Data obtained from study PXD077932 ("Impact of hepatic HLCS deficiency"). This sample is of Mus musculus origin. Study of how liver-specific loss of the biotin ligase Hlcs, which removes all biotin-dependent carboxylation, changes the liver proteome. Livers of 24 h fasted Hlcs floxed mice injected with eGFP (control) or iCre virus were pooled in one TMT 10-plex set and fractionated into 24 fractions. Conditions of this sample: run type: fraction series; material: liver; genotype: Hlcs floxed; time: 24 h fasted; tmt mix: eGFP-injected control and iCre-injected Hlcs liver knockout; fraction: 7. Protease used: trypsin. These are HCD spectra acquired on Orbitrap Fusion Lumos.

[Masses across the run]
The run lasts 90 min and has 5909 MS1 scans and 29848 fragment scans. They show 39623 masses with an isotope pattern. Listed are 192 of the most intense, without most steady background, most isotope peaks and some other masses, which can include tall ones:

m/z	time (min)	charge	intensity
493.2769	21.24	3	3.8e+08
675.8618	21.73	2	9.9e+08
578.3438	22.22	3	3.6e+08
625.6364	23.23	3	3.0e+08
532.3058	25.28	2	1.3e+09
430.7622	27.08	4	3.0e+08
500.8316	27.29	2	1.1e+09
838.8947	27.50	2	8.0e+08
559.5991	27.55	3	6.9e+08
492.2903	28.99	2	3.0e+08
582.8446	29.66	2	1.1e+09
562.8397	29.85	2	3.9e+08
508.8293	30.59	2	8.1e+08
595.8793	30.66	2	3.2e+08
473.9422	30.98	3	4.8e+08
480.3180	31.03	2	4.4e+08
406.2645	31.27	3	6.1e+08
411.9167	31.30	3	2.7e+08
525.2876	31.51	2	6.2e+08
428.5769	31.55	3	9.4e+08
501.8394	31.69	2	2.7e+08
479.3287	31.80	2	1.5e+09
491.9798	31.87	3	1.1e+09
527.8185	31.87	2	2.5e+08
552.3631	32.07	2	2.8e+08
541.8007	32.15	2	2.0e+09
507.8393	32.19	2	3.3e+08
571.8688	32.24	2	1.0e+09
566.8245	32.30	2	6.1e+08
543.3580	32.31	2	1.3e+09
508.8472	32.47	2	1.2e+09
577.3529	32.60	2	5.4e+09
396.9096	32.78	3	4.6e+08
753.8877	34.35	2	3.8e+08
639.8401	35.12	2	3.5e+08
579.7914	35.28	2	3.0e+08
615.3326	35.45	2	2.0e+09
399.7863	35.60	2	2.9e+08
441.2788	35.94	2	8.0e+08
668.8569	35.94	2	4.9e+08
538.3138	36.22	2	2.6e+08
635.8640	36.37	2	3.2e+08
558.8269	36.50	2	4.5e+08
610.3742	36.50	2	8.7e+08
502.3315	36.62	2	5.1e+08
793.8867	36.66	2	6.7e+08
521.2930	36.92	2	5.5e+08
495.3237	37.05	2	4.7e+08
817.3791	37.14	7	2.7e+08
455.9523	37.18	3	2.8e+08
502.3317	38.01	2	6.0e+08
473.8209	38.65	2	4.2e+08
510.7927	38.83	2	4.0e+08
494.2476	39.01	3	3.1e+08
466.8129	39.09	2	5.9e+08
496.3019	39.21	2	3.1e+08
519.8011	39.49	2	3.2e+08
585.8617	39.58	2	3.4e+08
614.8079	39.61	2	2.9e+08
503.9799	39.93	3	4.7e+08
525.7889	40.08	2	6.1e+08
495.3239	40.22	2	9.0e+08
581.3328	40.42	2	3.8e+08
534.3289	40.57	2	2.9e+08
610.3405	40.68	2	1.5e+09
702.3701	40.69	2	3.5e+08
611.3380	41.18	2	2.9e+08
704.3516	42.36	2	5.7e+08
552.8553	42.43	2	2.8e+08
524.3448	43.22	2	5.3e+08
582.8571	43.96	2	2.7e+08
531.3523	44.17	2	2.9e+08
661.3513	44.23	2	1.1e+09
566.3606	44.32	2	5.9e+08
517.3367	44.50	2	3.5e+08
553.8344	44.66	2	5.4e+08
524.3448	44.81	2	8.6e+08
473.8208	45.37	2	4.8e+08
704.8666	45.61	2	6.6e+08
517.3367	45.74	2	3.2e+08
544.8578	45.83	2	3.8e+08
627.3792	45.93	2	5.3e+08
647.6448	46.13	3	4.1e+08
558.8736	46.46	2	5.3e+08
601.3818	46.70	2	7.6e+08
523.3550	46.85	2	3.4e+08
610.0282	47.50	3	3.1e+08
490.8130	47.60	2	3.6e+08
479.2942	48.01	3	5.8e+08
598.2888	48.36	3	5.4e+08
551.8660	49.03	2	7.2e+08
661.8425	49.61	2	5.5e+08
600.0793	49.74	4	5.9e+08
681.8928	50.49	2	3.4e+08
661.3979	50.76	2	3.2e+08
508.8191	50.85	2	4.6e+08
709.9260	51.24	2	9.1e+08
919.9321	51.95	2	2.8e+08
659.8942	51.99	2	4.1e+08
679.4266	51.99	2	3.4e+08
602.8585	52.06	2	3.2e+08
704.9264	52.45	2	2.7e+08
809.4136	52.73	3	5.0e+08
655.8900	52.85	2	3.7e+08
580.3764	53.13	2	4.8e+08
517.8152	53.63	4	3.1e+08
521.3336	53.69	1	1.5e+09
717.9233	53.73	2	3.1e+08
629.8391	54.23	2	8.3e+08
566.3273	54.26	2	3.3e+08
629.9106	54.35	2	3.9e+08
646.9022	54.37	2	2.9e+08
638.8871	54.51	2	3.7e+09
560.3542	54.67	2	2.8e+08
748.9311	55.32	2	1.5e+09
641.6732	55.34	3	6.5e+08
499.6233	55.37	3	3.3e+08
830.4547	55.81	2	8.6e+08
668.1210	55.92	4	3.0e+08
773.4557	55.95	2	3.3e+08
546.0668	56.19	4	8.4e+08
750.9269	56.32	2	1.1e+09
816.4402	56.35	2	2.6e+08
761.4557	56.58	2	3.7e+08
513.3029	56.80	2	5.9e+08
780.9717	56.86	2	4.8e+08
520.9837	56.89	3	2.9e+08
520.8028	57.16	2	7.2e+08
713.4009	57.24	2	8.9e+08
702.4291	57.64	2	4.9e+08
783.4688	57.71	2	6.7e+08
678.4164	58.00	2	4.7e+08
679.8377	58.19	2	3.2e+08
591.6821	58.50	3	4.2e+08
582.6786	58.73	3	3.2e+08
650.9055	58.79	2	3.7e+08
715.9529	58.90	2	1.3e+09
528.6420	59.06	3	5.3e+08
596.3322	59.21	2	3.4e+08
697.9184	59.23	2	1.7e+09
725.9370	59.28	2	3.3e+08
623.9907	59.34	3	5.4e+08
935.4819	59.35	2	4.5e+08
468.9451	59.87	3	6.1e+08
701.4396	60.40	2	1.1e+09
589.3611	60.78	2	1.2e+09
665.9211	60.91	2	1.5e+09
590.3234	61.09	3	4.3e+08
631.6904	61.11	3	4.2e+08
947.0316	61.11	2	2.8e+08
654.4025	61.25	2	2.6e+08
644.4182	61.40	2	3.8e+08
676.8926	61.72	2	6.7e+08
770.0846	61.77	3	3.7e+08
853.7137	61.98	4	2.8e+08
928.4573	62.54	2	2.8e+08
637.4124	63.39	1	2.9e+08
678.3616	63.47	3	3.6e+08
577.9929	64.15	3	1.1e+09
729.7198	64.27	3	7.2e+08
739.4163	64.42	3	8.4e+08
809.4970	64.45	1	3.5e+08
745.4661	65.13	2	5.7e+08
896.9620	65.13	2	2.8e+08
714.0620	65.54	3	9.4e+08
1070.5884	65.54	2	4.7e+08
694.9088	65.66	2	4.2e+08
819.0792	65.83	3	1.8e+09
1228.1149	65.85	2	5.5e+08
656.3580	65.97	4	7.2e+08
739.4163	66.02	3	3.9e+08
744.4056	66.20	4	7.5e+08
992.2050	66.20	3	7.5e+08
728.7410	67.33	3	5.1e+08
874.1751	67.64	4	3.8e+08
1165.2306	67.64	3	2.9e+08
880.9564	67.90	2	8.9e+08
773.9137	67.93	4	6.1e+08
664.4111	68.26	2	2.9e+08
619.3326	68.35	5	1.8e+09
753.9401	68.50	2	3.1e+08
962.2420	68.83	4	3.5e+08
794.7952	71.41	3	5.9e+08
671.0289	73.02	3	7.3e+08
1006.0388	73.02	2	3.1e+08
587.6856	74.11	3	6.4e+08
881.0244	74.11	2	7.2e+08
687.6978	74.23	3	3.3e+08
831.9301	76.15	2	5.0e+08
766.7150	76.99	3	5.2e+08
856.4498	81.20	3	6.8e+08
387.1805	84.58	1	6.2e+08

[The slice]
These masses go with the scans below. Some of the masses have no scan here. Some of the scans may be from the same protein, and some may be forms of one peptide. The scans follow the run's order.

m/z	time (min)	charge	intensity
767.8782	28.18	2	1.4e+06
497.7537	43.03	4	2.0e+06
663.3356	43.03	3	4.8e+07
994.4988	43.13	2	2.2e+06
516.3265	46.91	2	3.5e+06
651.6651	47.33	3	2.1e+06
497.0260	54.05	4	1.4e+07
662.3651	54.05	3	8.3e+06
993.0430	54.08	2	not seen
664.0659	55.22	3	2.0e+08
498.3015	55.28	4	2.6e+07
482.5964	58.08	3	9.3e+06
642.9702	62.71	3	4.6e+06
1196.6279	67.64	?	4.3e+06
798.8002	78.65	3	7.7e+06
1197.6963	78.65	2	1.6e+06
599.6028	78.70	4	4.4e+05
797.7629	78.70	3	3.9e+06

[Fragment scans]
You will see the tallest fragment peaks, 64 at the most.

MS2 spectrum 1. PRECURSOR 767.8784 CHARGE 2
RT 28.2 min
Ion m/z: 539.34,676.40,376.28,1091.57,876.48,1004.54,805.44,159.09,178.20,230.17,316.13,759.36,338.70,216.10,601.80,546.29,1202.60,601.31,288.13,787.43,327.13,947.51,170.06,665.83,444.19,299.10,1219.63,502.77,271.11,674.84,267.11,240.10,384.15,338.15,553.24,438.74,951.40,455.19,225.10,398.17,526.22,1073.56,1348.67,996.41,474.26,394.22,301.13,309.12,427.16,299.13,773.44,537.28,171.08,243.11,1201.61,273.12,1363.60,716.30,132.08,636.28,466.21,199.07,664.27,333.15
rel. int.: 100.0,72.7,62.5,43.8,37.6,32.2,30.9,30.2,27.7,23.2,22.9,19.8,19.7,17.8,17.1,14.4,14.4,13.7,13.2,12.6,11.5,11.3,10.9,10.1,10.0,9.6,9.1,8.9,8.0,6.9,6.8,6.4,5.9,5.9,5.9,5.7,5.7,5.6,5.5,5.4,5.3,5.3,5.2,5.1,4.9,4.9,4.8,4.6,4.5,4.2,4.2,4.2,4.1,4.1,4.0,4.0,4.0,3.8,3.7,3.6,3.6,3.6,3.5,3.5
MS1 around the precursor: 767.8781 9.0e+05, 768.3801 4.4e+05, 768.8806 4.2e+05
Match: WEQSGAAEHYK(tmt)
Estimated probability: 0.99
From: H-2 class I histocompatibility antigen, D-B alpha chain (H2-D1, P01899)
Assignments: y1 (376.28), y2 (539.34), y3 (676.40), y4 (805.44), y5 (876.48), y5++ (438.74), y6 (947.51), y6++ (474.26), y7 (1004.54), y7++ (502.77), y8 (1091.57), y8++ (546.29), y9 (1219.63), y10 (1348.67), y10++ (674.84), b2 (316.13), b3 (444.19), b9 (996.41), y4-H2O (787.43), y8-H2O (1073.56), y8-H2O++ (537.28), y9-H2O (1201.61), y9-NH3 (1202.60), y9-H2O++ (601.31), y9-NH3++ (601.80), y10-H2O++ (665.83), b3-NH3 (427.16), a2 (288.13), p-NH3++ (759.36), int EH (267.11), int QSG (273.12), int HY (301.13), int AEH (338.15), W immonium (159.09), whole tag (230.17)

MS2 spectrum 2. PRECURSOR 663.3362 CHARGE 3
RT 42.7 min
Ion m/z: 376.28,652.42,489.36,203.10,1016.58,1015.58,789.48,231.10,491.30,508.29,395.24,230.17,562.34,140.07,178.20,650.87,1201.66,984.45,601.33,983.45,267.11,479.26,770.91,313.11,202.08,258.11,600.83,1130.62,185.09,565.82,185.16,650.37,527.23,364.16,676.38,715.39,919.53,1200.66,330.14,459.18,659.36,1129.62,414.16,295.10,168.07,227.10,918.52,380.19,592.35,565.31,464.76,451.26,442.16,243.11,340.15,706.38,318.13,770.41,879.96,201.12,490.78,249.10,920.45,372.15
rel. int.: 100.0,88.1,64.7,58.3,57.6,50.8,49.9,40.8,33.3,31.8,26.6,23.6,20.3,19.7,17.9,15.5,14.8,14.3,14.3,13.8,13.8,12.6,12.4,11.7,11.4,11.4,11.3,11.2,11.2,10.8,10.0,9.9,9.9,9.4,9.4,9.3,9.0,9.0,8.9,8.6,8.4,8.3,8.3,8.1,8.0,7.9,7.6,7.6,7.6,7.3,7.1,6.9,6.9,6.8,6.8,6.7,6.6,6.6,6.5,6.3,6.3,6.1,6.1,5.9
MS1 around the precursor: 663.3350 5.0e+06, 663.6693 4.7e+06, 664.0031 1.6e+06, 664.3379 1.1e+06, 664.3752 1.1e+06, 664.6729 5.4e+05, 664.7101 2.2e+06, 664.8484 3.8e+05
Match: TESNQEVANPEHYIK(tmt)
Estimated probability: 0.99
From: Eukaryotic translation initiation factor 4E (Eif4e, P63073)
Assignments: y1 (376.28), y2 (489.36), y3 (652.42), y4 (789.48), y4++ (395.24), y5 (918.52), y6 (1015.58), y6++ (508.29), y7 (1129.62), y7++ (565.31), y8 (1200.66), y8++ (600.83), y9++ (650.37), b2 (231.10), b3 (318.13), y11-NH3++ (770.41), b4-H2O (414.16), a2 (203.10), int SN (202.08), int PE (227.10), int NQ (243.11), int EH-H2O (249.10), int QE (258.11), int EH (267.11), int SNQ (330.14), int PEH (364.16), int NQE (372.15), int ESNQ (459.18), int PEHY (527.23), whole tag (230.17), y8++ M+1 (601.33), y9++ M+1 (650.87), y6 M+1 (1016.58), y7 M+1 (1130.62)

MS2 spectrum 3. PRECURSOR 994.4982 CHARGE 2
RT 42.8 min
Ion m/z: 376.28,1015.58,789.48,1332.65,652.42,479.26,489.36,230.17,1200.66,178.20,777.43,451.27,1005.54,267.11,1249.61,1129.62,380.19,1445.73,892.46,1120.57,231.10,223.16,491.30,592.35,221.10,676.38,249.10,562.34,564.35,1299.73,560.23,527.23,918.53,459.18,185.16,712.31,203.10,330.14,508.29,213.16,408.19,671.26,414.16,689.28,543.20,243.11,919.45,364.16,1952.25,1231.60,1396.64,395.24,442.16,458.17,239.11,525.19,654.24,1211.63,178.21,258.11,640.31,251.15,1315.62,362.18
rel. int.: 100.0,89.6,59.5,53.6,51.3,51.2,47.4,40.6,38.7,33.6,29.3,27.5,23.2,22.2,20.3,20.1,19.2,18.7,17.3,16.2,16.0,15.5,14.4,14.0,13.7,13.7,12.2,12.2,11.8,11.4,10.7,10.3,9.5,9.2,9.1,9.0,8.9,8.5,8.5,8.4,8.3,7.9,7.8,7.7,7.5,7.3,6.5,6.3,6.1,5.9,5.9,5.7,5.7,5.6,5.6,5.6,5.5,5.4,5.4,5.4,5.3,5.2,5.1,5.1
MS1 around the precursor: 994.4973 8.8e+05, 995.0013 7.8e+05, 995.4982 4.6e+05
The same neutral mass as scan 2, at another charge and at about the same time. Shared peaks include scan 2's y1, y2, y3, y4, y5, y6, y7 and y8.
Match: TESNQEVANPEHYIK(tmt)
Estimated probability: 0.99
From: Eukaryotic translation initiation factor 4E (Eif4e, P63073)
Assignments: y1 (376.28), y2 (489.36), y3 (652.42), y4 (789.48), y5 (918.53), y6 (1015.58), y7 (1129.62), y8 (1200.66), y9 (1299.73), b2 (231.10), b5 (560.23), b6 (689.28), b4-H2O (414.16), b5-NH3 (543.20), b6-H2O (671.26), a2 (203.10), int EH-CO (239.11), int NQ (243.11), int EH-H2O (249.10), int QE (258.11), int EH (267.11), int SNQ (330.14), int PEH (364.16), int ESNQ (459.18), int PEHY (527.23), int PEHYI (640.31), whole tag (230.17)

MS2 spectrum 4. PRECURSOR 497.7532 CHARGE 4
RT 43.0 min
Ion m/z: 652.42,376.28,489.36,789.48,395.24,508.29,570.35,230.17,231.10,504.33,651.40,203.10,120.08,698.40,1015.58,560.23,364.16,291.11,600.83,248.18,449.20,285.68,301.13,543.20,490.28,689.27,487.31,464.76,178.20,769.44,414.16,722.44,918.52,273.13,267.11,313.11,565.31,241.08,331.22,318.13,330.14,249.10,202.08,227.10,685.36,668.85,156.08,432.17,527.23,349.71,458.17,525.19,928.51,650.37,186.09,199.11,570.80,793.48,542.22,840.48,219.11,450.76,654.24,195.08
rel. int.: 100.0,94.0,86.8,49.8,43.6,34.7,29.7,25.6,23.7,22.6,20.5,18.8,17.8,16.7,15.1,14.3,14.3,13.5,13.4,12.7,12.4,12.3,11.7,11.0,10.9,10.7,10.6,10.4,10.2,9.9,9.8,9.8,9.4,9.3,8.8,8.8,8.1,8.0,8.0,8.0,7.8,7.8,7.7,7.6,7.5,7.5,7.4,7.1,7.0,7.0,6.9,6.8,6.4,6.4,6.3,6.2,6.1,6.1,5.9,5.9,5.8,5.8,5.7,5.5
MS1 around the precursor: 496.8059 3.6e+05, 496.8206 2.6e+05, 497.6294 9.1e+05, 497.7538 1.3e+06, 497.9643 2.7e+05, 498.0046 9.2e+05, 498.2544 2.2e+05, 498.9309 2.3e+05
Same neutral mass as scan 3, at another charge and at about the same time. The peaks in common include scan 3's b5, b6, y1, y2, y3, y4, y5 and y6.
Match: TESNQEVANPEHYIK(tmt)
Estimated probability: 0.99
From: Eukaryotic translation initiation factor 4E (Eif4e, P63073)
Assignments: y1 (376.28), y2 (489.36), y3 (652.42), y4 (789.48), y4++ (395.24), y5 (918.52), y6 (1015.58), y6++ (508.29), y7++ (565.31), y8++ (600.83), y9++ (650.37), b2 (231.10), b3 (318.13), b4 (432.17), b5 (560.23), b6 (689.27), y5-H2O++ (450.76), b4-H2O (414.16), b5-H2O (542.22), b5-NH3 (543.20), a2 (203.10), int AN (186.09), int PE-CO (199.11), int SN (202.08), int PE (227.10), int EH-H2O (249.10), int EH (267.11), int HY-CO (273.13), int HY (301.13), int SNQ (330.14), int PEH (364.16), int PEHY (527.23), whole tag (230.17)

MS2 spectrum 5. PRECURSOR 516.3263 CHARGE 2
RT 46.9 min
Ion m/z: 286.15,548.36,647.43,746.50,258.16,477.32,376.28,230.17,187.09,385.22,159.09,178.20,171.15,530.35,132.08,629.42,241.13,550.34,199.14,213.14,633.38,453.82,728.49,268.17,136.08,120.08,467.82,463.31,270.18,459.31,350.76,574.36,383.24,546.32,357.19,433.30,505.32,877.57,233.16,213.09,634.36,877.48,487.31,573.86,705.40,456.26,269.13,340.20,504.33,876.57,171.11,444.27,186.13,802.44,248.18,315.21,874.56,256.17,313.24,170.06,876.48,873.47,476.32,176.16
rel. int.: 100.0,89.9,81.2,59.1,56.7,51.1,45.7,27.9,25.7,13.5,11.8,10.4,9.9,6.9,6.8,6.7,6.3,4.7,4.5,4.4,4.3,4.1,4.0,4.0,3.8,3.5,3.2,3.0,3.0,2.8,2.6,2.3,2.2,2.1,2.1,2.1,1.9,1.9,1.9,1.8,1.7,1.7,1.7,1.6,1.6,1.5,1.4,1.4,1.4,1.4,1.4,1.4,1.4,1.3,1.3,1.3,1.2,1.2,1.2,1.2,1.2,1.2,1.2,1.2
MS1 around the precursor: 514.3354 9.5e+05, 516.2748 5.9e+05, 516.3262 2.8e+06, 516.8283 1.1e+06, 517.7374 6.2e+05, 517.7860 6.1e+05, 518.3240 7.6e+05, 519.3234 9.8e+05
Match: VWVVATK(tmt)
Estimated probability: 0.98
From: Platelet-activating factor acetylhydrolase IB subunit beta (Pafah1b1, P63005)
Assignments: y1 (376.28), y2 (477.32), y3 (548.36), y4 (647.43), y5 (746.50), b2 (286.15), b3 (385.22), y2-H2O (459.31), y3-H2O (530.35), y4-H2O (629.42), y4-H2O++ (315.21), y5-H2O (728.49), a2 (258.16), int VA (171.11), int VV-CO (171.15), int VV (199.14), int VVA (270.18), int WVVA (456.26), W immonium (159.09), whole tag (230.17)

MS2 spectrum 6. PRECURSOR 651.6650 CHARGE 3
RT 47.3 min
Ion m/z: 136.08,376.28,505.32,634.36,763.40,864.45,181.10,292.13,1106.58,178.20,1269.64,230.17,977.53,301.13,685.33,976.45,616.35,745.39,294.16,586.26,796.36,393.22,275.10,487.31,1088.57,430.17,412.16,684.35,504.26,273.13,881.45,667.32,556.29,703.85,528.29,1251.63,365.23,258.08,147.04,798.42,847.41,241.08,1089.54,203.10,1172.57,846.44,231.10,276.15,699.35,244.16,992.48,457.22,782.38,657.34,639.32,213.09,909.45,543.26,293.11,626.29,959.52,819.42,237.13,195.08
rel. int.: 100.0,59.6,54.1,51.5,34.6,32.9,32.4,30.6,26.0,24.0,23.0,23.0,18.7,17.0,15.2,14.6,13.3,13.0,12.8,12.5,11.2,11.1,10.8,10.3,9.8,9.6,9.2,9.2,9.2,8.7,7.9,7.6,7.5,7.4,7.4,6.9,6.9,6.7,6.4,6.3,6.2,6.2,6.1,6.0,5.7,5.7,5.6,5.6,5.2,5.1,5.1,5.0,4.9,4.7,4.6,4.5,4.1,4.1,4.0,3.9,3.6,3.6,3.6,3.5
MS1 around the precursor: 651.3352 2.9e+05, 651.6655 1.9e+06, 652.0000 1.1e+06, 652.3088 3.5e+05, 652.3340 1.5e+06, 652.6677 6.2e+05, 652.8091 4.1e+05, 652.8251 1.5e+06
Match: YQVGVHYELTEEEK(tmt)
Estimated probability: 0.99
From: Cytoplasmic dynein 1 heavy chain 1 (Dync1h1, Q9JHU4)
Assignments: y1 (376.28), y2 (505.32), y3 (634.36), y4 (763.40), y5 (864.45), y6 (977.53), y7 (1106.58), y8 (1269.64), y9++ (703.85), b2 (292.13), b6 (684.35), b7 (847.41), b8 (976.45), b9 (1089.54), y2-H2O (487.31), y2-H2O++ (244.16), y3-H2O (616.35), y4-H2O (745.39), y5-H2O (846.44), y6-H2O (959.52), y7-H2O (1088.57), y8-H2O (1251.63), b2-NH3 (275.10), b6-NH3 (667.32), b10-H2O (1172.57), a7 (819.42), int TE-CO (203.10), int TE-H2O (213.09), int TE (231.10), int VH (237.13), int HY-CO (273.13), int YE (293.11), int GVH (294.16), int HY (301.13), int VGVH (393.22), int HYE-H2O (412.16), int HYE (430.17), int GVHY (457.22), int HYEL (543.26), Y immonium (136.08), whole tag (230.17)

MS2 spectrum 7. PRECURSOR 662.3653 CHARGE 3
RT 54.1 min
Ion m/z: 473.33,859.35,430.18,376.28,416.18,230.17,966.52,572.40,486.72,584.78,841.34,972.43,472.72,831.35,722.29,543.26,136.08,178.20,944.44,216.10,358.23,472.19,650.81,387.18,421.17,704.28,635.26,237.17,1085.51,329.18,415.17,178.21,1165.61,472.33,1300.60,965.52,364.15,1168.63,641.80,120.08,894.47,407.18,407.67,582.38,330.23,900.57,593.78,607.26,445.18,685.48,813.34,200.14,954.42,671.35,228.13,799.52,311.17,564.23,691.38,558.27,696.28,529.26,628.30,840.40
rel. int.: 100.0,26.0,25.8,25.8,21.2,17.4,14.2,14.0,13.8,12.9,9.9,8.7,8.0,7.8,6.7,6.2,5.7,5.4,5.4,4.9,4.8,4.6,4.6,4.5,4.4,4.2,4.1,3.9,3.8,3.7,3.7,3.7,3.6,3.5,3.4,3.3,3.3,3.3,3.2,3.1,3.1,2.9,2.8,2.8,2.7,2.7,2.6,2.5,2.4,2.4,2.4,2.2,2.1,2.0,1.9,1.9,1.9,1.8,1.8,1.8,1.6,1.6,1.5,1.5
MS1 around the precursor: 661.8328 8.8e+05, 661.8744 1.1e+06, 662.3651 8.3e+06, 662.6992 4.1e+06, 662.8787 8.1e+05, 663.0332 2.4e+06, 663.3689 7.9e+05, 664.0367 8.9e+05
Match: YGGHGYSHILTNIVPK(tmt)
Estimated probability: 0.99
From: N-acetyltaurine hydrolase (Pter, Q60866)
Assignments: y1 (376.28), y2 (473.33), y2++ (237.17), y3 (572.40), y4 (685.48), y5 (799.52), y6 (900.57), b4 (415.17), b5 (472.19), b6 (635.26), b7 (722.29), b8 (859.35), b8++ (430.18), b9 (972.43), b9++ (486.72), b10 (1085.51), b10++ (543.26), b11++ (593.78), b12 (1300.60), b12++ (650.81), b7-H2O (704.28), b8-H2O (841.34), b8-H2O++ (421.17), b9-H2O (954.42), b11-H2O++ (584.78), b12-H2O++ (641.80), a4 (387.18), a6 (607.26), a8 (831.35), a9 (944.44), int NI-CO (200.14), int TN (216.10), int NI (228.13), int LTN-H2O (311.17), int LTN (329.18), int HGYS (445.18), Y immonium (136.08), whole tag (230.17)

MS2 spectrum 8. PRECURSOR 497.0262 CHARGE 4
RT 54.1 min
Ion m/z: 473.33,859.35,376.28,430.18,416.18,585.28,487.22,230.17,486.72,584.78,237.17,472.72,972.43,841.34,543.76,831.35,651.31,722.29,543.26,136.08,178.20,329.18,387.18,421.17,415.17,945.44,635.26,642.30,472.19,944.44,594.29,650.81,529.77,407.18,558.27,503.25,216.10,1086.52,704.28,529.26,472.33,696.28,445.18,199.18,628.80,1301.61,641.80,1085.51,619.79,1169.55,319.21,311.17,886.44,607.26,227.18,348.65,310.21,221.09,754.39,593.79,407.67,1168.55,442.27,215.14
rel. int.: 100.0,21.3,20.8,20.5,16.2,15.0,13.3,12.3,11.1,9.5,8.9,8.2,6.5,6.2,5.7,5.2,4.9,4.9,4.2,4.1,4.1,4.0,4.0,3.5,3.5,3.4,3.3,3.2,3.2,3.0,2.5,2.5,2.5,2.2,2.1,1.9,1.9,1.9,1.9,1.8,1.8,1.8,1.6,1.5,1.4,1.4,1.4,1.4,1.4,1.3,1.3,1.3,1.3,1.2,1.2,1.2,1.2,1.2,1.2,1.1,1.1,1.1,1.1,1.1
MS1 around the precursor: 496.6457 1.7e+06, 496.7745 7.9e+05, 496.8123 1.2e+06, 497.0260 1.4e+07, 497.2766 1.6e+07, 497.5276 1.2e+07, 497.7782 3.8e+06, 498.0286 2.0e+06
The same neutral mass as scan 7, at another charge and at about the same time. Recurring here: that scan's b9++, b10, b10++, b11++, b12++, y1, y2 and y2++.
Match: YGGHGYSHILTNIVPK(tmt)
Estimated probability: 0.99
From: N-acetyltaurine hydrolase (Pter, Q60866)
Assignments: y1 (376.28), y2 (473.33), y2++ (237.17), b2 (221.09), b4 (415.17), b5 (472.19), b6 (635.26), b7 (722.29), b8 (859.35), b8++ (430.18), b9 (972.43), b9++ (486.72), b10 (1085.51), b10++ (543.26), b11++ (593.79), b12++ (650.81), b7-H2O (704.28), b8-H2O (841.34), b8-H2O++ (421.17), b11-H2O (1168.55), b11-H2O++ (584.78), b12-H2O++ (641.80), a4 (387.18), a6 (607.26), a8 (831.35), a9 (944.44), int IL-CO (199.18), int LT (215.14), int TN (216.10), int IL (227.18), int IVP (310.21), int LTN-H2O (311.17), int LTN (329.18), int ILTN (442.27), int HGYS (445.18), Y immonium (136.08), whole tag (230.17), b9++ M+1 (487.22), b10++ M+1 (543.76), a9 M+1 (945.44), b11-H2O M+1 (1169.55)

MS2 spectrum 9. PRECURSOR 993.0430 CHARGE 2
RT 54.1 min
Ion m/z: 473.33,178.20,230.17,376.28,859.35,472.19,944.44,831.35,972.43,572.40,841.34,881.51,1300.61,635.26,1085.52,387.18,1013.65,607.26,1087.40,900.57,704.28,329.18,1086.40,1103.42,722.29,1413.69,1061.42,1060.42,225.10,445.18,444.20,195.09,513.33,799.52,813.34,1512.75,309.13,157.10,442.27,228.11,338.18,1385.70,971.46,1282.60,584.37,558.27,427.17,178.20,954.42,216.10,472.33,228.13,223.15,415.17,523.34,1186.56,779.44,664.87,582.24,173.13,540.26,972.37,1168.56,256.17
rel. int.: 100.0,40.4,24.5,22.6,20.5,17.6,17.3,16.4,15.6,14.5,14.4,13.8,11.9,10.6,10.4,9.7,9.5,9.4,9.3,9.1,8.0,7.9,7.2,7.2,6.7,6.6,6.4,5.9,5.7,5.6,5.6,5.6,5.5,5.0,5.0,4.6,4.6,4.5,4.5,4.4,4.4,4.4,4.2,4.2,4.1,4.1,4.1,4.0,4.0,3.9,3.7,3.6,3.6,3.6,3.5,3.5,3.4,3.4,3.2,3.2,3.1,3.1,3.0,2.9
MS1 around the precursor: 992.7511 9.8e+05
The same neutral mass as scan 7, at another charge and at about the same time. Shared peaks include that scan's b9, b10, b12, y1, y2, y3, y5 and y6.
Match: YGGHGYSHILTNIVPK(tmt)
Estimated probability: 0.99
From: N-acetyltaurine hydrolase (Pter, Q60866)
Assignments: y1 (376.28), y2 (473.33), y3 (572.40), y5 (799.52), y6 (900.57), y7 (1013.65), b4 (415.17), b5 (472.19), b6 (635.26), b7 (722.29), b8 (859.35), b9 (972.43), b10 (1085.52), b11 (1186.56), b12 (1300.61), b13 (1413.69), b14 (1512.75), b7-H2O (704.28), b8-H2O (841.34), b9-H2O (954.42), b11-H2O (1168.56), b12-H2O (1282.60), a4 (387.18), a5 (444.20), a6 (607.26), a8 (831.35), a9 (944.44), a13 (1385.70), int GH (195.09), int TN (216.10), int SH (225.10), int NI (228.13), int GGHG (309.13), int LTN (329.18), int SHI (338.18), int ILTN (442.27), int HGYS (445.18), whole tag (230.17)

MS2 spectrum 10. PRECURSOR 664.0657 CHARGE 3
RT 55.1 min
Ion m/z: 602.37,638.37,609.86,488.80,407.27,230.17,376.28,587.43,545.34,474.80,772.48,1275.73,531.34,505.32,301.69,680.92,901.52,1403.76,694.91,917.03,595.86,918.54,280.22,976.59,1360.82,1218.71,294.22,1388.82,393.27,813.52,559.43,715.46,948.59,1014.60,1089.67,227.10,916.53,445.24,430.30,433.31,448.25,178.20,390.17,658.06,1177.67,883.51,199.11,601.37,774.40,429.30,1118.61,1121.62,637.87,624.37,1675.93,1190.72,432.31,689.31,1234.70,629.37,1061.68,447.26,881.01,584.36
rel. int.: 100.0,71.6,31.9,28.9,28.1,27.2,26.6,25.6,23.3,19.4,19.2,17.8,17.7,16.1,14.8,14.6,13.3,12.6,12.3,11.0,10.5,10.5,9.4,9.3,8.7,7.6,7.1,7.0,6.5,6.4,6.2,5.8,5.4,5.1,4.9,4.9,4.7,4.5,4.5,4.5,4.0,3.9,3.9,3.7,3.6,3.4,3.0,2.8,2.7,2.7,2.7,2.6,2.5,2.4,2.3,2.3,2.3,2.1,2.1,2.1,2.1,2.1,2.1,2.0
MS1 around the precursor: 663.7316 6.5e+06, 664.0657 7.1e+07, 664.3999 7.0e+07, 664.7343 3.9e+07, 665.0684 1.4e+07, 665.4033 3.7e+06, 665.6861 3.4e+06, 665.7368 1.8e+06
Match: (tmt)-K(tmt)PEYLEGLPEK(tmt)
Estimated probability: 0.99
From: Glutathione S-transferase Mu 2 (Gstm2, P15626)
Assignments: y1 (376.28), y2 (505.32), y3 (602.37), y3++ (301.69), y4 (715.46), y5 (772.48), y6 (901.52), y7 (1014.60), y8 (1177.67), y10 (1403.76), b1 (587.43), b1++ (294.22), b3 (813.52), b3++ (407.27), b4 (976.59), b4++ (488.80), b5 (1089.67), b5++ (545.34), b6 (1218.71), b6++ (609.86), b7 (1275.73), b7++ (638.37), b8 (1388.82), b8++ (694.91), y3-H2O (584.36), y6-H2O (883.51), b7-H2O++ (629.37), a1 (559.43), a4 (948.59), a5 (1061.68), a6 (1190.72), a8 (1360.82), p-H2O+++ (658.06), int PE-CO (199.11), int PE (227.10), int PEY (390.17), int PEYLEG (689.31), whole tag (230.17)

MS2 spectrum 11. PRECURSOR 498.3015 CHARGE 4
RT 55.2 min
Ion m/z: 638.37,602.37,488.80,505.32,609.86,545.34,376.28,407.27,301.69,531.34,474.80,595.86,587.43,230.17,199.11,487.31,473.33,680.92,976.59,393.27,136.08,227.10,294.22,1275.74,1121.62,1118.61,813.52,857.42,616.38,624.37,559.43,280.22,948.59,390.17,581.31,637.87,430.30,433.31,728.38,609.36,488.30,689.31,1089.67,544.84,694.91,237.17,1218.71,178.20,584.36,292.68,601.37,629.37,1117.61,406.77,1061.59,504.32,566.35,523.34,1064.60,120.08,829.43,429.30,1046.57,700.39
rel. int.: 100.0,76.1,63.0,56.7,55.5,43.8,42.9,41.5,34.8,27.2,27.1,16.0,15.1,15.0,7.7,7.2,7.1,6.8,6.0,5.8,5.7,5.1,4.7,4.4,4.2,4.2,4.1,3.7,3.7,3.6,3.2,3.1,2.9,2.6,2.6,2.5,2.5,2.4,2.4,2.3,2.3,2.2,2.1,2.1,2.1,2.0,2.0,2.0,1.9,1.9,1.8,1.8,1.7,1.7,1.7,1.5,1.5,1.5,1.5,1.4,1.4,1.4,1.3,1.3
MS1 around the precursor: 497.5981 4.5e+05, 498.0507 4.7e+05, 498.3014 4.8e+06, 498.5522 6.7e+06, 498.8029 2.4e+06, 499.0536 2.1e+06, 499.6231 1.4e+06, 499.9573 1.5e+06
Same neutral mass as scan 10, at another charge and at about the same time. Recurring here: that scan's b6++, b7, b7++, b8++, y1, y2, y3 and y3++.
Match: (tmt)-K(tmt)PEYLEGLPEK(tmt)
Estimated probability: 0.99
From: Glutathione S-transferase Mu 2 (Gstm2, P15626)
Assignments: y1 (376.28), y2 (505.32), y3 (602.37), y3++ (301.69), b1 (587.43), b1++ (294.22), b3 (813.52), b3++ (407.27), b4 (976.59), b4++ (488.80), b5 (1089.67), b5++ (545.34), b6 (1218.71), b6++ (609.86), b7 (1275.74), b7++ (638.37), b8++ (694.91), y2-H2O (487.31), y3-H2O (584.36), y3-H2O++ (292.68), b7-H2O++ (629.37), a1 (559.43), a4 (948.59), int PE-CO (199.11), int PE (227.10), int PEY (390.17), int PEYLEG (689.31), Y immonium (136.08), whole tag (230.17)

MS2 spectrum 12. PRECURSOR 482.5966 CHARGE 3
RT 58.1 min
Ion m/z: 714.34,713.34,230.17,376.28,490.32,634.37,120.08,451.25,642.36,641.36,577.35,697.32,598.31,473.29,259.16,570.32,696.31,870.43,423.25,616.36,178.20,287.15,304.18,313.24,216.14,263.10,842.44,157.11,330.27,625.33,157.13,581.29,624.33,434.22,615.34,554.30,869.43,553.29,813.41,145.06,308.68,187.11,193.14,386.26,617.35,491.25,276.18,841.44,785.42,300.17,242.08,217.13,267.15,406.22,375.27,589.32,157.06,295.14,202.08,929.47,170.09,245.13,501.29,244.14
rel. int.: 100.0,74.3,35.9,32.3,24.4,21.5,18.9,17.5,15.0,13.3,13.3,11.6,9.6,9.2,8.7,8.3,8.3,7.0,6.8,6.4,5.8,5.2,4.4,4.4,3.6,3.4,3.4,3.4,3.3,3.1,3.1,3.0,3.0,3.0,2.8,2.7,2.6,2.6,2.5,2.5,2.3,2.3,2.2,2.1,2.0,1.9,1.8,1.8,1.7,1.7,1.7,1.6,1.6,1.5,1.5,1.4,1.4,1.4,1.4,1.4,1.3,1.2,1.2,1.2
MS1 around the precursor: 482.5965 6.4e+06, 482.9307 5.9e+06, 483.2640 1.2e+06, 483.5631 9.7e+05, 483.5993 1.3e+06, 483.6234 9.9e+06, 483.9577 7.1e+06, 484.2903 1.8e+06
Match: RFFFDVGSNK(tmt)
Estimated probability: 0.99
From: Transcriptional activator protein Pur-alpha (Pura, P42669)
Assignments: y1 (376.28), y2 (490.32), y3 (577.35), y4 (634.37), b2 (304.18), b3 (451.25), b4 (598.31), b5 (713.34), b7 (869.43), y2-NH3 (473.29), y4-H2O (616.36), y4-NH3 (617.35), y4-H2O++ (308.68), b2-NH3 (287.15), b3-NH3 (434.22), b4-NH3 (581.29), b5-NH3 (696.31), a2 (276.18), a3 (423.25), a4 (570.32), a7 (841.44), int GS (145.06), int SN (202.08), int FD (263.10), int FF-CO (267.15), int FF (295.14), F immonium (120.08), whole tag (230.17)

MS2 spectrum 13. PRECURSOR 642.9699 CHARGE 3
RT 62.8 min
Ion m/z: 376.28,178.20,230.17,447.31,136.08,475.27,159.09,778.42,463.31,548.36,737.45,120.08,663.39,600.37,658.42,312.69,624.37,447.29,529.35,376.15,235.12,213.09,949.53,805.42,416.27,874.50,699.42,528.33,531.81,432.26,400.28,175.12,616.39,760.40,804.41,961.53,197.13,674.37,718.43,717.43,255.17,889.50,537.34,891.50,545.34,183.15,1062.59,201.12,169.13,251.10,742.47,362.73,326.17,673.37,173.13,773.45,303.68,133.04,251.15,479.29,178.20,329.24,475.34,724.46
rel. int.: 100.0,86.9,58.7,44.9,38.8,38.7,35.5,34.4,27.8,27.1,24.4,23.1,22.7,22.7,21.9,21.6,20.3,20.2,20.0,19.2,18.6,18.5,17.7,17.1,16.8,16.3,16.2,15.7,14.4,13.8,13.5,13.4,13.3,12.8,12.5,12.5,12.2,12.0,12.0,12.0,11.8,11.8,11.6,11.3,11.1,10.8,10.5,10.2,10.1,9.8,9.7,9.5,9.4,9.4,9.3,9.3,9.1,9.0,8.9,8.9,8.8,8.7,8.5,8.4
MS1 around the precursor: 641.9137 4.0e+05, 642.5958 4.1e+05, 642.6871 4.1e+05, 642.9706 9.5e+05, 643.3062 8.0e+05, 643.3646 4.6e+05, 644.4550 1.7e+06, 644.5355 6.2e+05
Match: SAC(cam)DTVDTWLDDTAK(tmt)
Estimated probability: 0.90
From: Cytoplasmic dynein 1 heavy chain 1 (Dync1h1, Q9JHU4)
Assignments: y1 (376.28), y2 (447.31), y3 (548.36), y4 (663.39), y5 (778.42), y6 (891.50), y5-H2O (760.40), C(cam) immonium (133.04), W immonium (159.09), whole tag (230.17)

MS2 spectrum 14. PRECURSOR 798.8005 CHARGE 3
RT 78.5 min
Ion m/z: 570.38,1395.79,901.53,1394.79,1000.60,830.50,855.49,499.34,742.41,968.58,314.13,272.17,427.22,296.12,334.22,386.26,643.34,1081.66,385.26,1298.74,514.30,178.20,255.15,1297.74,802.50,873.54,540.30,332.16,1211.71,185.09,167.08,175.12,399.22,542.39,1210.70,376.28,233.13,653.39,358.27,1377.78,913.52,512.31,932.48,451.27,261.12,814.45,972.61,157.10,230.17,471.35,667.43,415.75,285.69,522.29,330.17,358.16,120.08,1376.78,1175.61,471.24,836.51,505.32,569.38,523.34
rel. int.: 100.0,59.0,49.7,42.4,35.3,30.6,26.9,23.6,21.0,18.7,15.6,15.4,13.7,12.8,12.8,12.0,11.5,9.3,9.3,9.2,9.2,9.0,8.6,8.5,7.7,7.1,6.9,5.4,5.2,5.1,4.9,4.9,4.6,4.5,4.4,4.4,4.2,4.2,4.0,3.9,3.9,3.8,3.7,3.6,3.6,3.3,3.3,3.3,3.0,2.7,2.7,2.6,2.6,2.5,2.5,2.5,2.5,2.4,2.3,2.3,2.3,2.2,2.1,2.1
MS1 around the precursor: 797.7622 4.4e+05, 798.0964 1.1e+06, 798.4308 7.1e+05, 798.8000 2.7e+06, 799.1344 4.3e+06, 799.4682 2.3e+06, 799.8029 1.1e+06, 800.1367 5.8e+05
Match: (tmt)-GVLAPYAVPSELLLVEEIPR
Estimated probability: 0.99
From: Malonate--CoA ligase ACSF3, mitochondrial (Acsf3, Q3URE1)
Assignments: y1 (175.12), y2 (272.17), y3 (385.26), y4 (514.30), y5 (643.34), y6 (742.41), y7 (855.49), y8 (968.58), y9 (1081.66), y10 (1210.70), y11 (1297.74), y12 (1394.79), b2 (386.26), b3 (499.34), b4 (570.38), b5 (667.43), b6 (830.50), b7 (901.53), b8 (1000.60), y2-NH3 (255.15), y12-H2O (1376.78), a2 (358.27), a3 (471.35), a4 (542.39), a6 (802.50), a7 (873.54), a8 (972.61), int PS-CO (157.10), int PS-H2O (167.08), int PS (185.09), int PY-CO (233.13), int PY (261.12), int PSE-H2O (296.12), int PSE (314.13), int SEL (330.17), int APY (332.16), int VEE (358.16), int PSEL (427.22), int LVEE (471.24), int PSELL (540.30), int PSELLL (653.39), whole tag (230.17), y10 M+1 (1211.71), y11 M+1 (1298.74), y12-H2O M+1 (1377.78), y12 M+1 (1395.79)

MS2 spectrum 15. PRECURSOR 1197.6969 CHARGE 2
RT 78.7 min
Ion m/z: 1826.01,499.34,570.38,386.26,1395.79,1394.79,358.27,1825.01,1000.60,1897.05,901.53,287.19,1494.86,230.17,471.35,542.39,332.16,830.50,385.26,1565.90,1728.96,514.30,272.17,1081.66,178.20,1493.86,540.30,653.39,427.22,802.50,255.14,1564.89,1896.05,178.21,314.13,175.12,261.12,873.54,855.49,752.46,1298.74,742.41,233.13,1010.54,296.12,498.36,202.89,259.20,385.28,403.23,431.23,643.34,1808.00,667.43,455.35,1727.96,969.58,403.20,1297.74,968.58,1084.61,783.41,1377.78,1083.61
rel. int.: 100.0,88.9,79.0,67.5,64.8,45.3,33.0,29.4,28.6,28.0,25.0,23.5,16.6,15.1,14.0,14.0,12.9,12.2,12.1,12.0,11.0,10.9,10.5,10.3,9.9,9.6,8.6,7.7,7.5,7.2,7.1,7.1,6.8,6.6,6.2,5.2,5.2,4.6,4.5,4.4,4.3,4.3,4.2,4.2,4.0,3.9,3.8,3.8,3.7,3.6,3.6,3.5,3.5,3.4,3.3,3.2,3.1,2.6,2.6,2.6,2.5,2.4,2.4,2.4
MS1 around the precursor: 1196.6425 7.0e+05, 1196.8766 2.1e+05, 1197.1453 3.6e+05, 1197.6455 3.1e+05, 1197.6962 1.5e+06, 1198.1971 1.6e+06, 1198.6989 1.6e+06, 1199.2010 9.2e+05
The same neutral mass as scan 14, at another charge and at about the same time. Shared peaks include scan 14's y4, y5, y6, y7, y8, y9, y11 and y12.
Match: (tmt)-GVLAPYAVPSELLLVEEIPR
Estimated probability: 0.99
From: Malonate--CoA ligase ACSF3, mitochondrial (Acsf3, Q3URE1)
Assignments: y1 (175.12), y2 (272.17), y3 (385.26), y4 (514.30), y5 (643.34), y6 (742.41), y7 (855.49), y8 (968.58), y9 (1081.66), y11 (1297.74), y12 (1394.79), y13 (1493.86), y14 (1564.89), y15 (1727.96), y16 (1825.01), y17 (1896.05), b1 (287.19), b2 (386.26), b3 (499.34), b4 (570.38), b5 (667.43), b6 (830.50), b7 (901.53), b8 (1000.60), y2-NH3 (255.14), y16-NH3 (1808.00), a1 (259.20), a2 (358.27), a3 (471.35), a4 (542.39), a6 (802.50), a7 (873.54), int PY-CO (233.13), int PY (261.12), int PSE-H2O (296.12), int PSE (314.13), int APY (332.16), int APYA (403.20), int PSEL (427.22), int PYAV (431.23), int PSELL (540.30), int PSELLL (653.39), whole tag (230.17), y8 M+1 (969.58), y12 M+1 (1395.79), y13 M+1 (1494.86), y14 M+1 (1565.90)

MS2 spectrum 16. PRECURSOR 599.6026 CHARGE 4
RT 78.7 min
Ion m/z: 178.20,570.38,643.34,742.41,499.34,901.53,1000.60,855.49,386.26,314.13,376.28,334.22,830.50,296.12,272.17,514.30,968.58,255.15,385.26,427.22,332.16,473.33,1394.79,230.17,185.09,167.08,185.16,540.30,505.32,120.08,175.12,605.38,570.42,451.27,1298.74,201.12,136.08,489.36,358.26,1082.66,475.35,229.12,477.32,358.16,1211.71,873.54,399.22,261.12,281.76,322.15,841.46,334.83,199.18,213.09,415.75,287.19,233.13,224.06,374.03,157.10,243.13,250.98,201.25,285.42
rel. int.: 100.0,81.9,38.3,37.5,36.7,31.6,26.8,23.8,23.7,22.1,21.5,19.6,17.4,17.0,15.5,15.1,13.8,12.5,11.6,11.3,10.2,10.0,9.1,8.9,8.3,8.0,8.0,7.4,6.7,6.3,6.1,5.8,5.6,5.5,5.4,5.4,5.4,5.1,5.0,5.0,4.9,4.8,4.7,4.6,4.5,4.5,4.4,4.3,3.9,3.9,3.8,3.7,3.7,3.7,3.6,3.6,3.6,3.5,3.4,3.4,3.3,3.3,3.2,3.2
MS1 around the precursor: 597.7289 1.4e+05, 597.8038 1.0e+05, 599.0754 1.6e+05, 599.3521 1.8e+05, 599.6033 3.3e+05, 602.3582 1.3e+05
Match: (tmt)-GVLAPYAVPSELLLVEEIPR via the M+1 peak
Estimated probability: 0.99
From: Malonate--CoA ligase ACSF3, mitochondrial (Acsf3, Q3URE1)
Assignments: y1 (175.12), y2 (272.17), y3 (385.26), y4 (514.30), y5 (643.34), y6 (742.41), y7 (855.49), y8 (968.58), y12 (1394.79), b1 (287.19), b2 (386.26), b3 (499.34), b4 (570.38), b6 (830.50), b7 (901.53), b8 (1000.60), y2-NH3 (255.15), a2 (358.26), a7 (873.54), int PS-CO (157.10), int PS-H2O (167.08), int PS (185.09), int VE-CO (201.12), int VE (229.12), int PY-CO (233.13), int EL (243.13), int PY (261.12), int PSE-H2O (296.12), int PSE (314.13), int APY (332.16), int VEE (358.16), int PSEL (427.22), int PSELL (540.30), Y immonium (136.08), whole tag (230.17)

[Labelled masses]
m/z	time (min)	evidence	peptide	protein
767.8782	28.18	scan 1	WEQSGAAEHYK(tmt)	H2-D1
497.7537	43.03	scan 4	TESNQEVANPEHYIK(tmt)	Eif4e
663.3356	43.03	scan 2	TESNQEVANPEHYIK(tmt)	Eif4e
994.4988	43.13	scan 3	TESNQEVANPEHYIK(tmt)	Eif4e
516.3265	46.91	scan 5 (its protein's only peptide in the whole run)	VWVVATK(tmt)	Pafah1b1 (rests on one peptide)
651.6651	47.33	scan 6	YQVGVHYELTEEEK(tmt)	Dync1h1
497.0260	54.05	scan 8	YGGHGYSHILTNIVPK(tmt)	Pter
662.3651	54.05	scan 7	YGGHGYSHILTNIVPK(tmt)	Pter
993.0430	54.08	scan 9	YGGHGYSHILTNIVPK(tmt)	Pter
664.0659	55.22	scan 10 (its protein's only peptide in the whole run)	(tmt)-K(tmt)PEYLEGLPEK(tmt)	Gstm2 (rests on one peptide)
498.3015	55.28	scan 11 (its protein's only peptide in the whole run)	(tmt)-K(tmt)PEYLEGLPEK(tmt)	Gstm2 (rests on one peptide)
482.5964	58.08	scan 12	RFFFDVGSNK(tmt)	Pura
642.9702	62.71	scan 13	SAC(cam)DTVDTWLDDTAK(tmt)	Dync1h1
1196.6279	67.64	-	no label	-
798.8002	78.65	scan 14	(tmt)-GVLAPYAVPSELLLVEEIPR	Acsf3
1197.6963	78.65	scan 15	(tmt)-GVLAPYAVPSELLLVEEIPR	Acsf3
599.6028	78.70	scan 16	(tmt)-GVLAPYAVPSELLLVEEIPR via the M+1 peak	Acsf3
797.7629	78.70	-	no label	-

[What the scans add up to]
- Scans 6 and 13: 2 peptides of Cytoplasmic dynein 1 heavy chain 1 (Dync1h1, Q9JHU4). These scans cover residues 1002-1015 and 4212-4226 of its 4644 residues.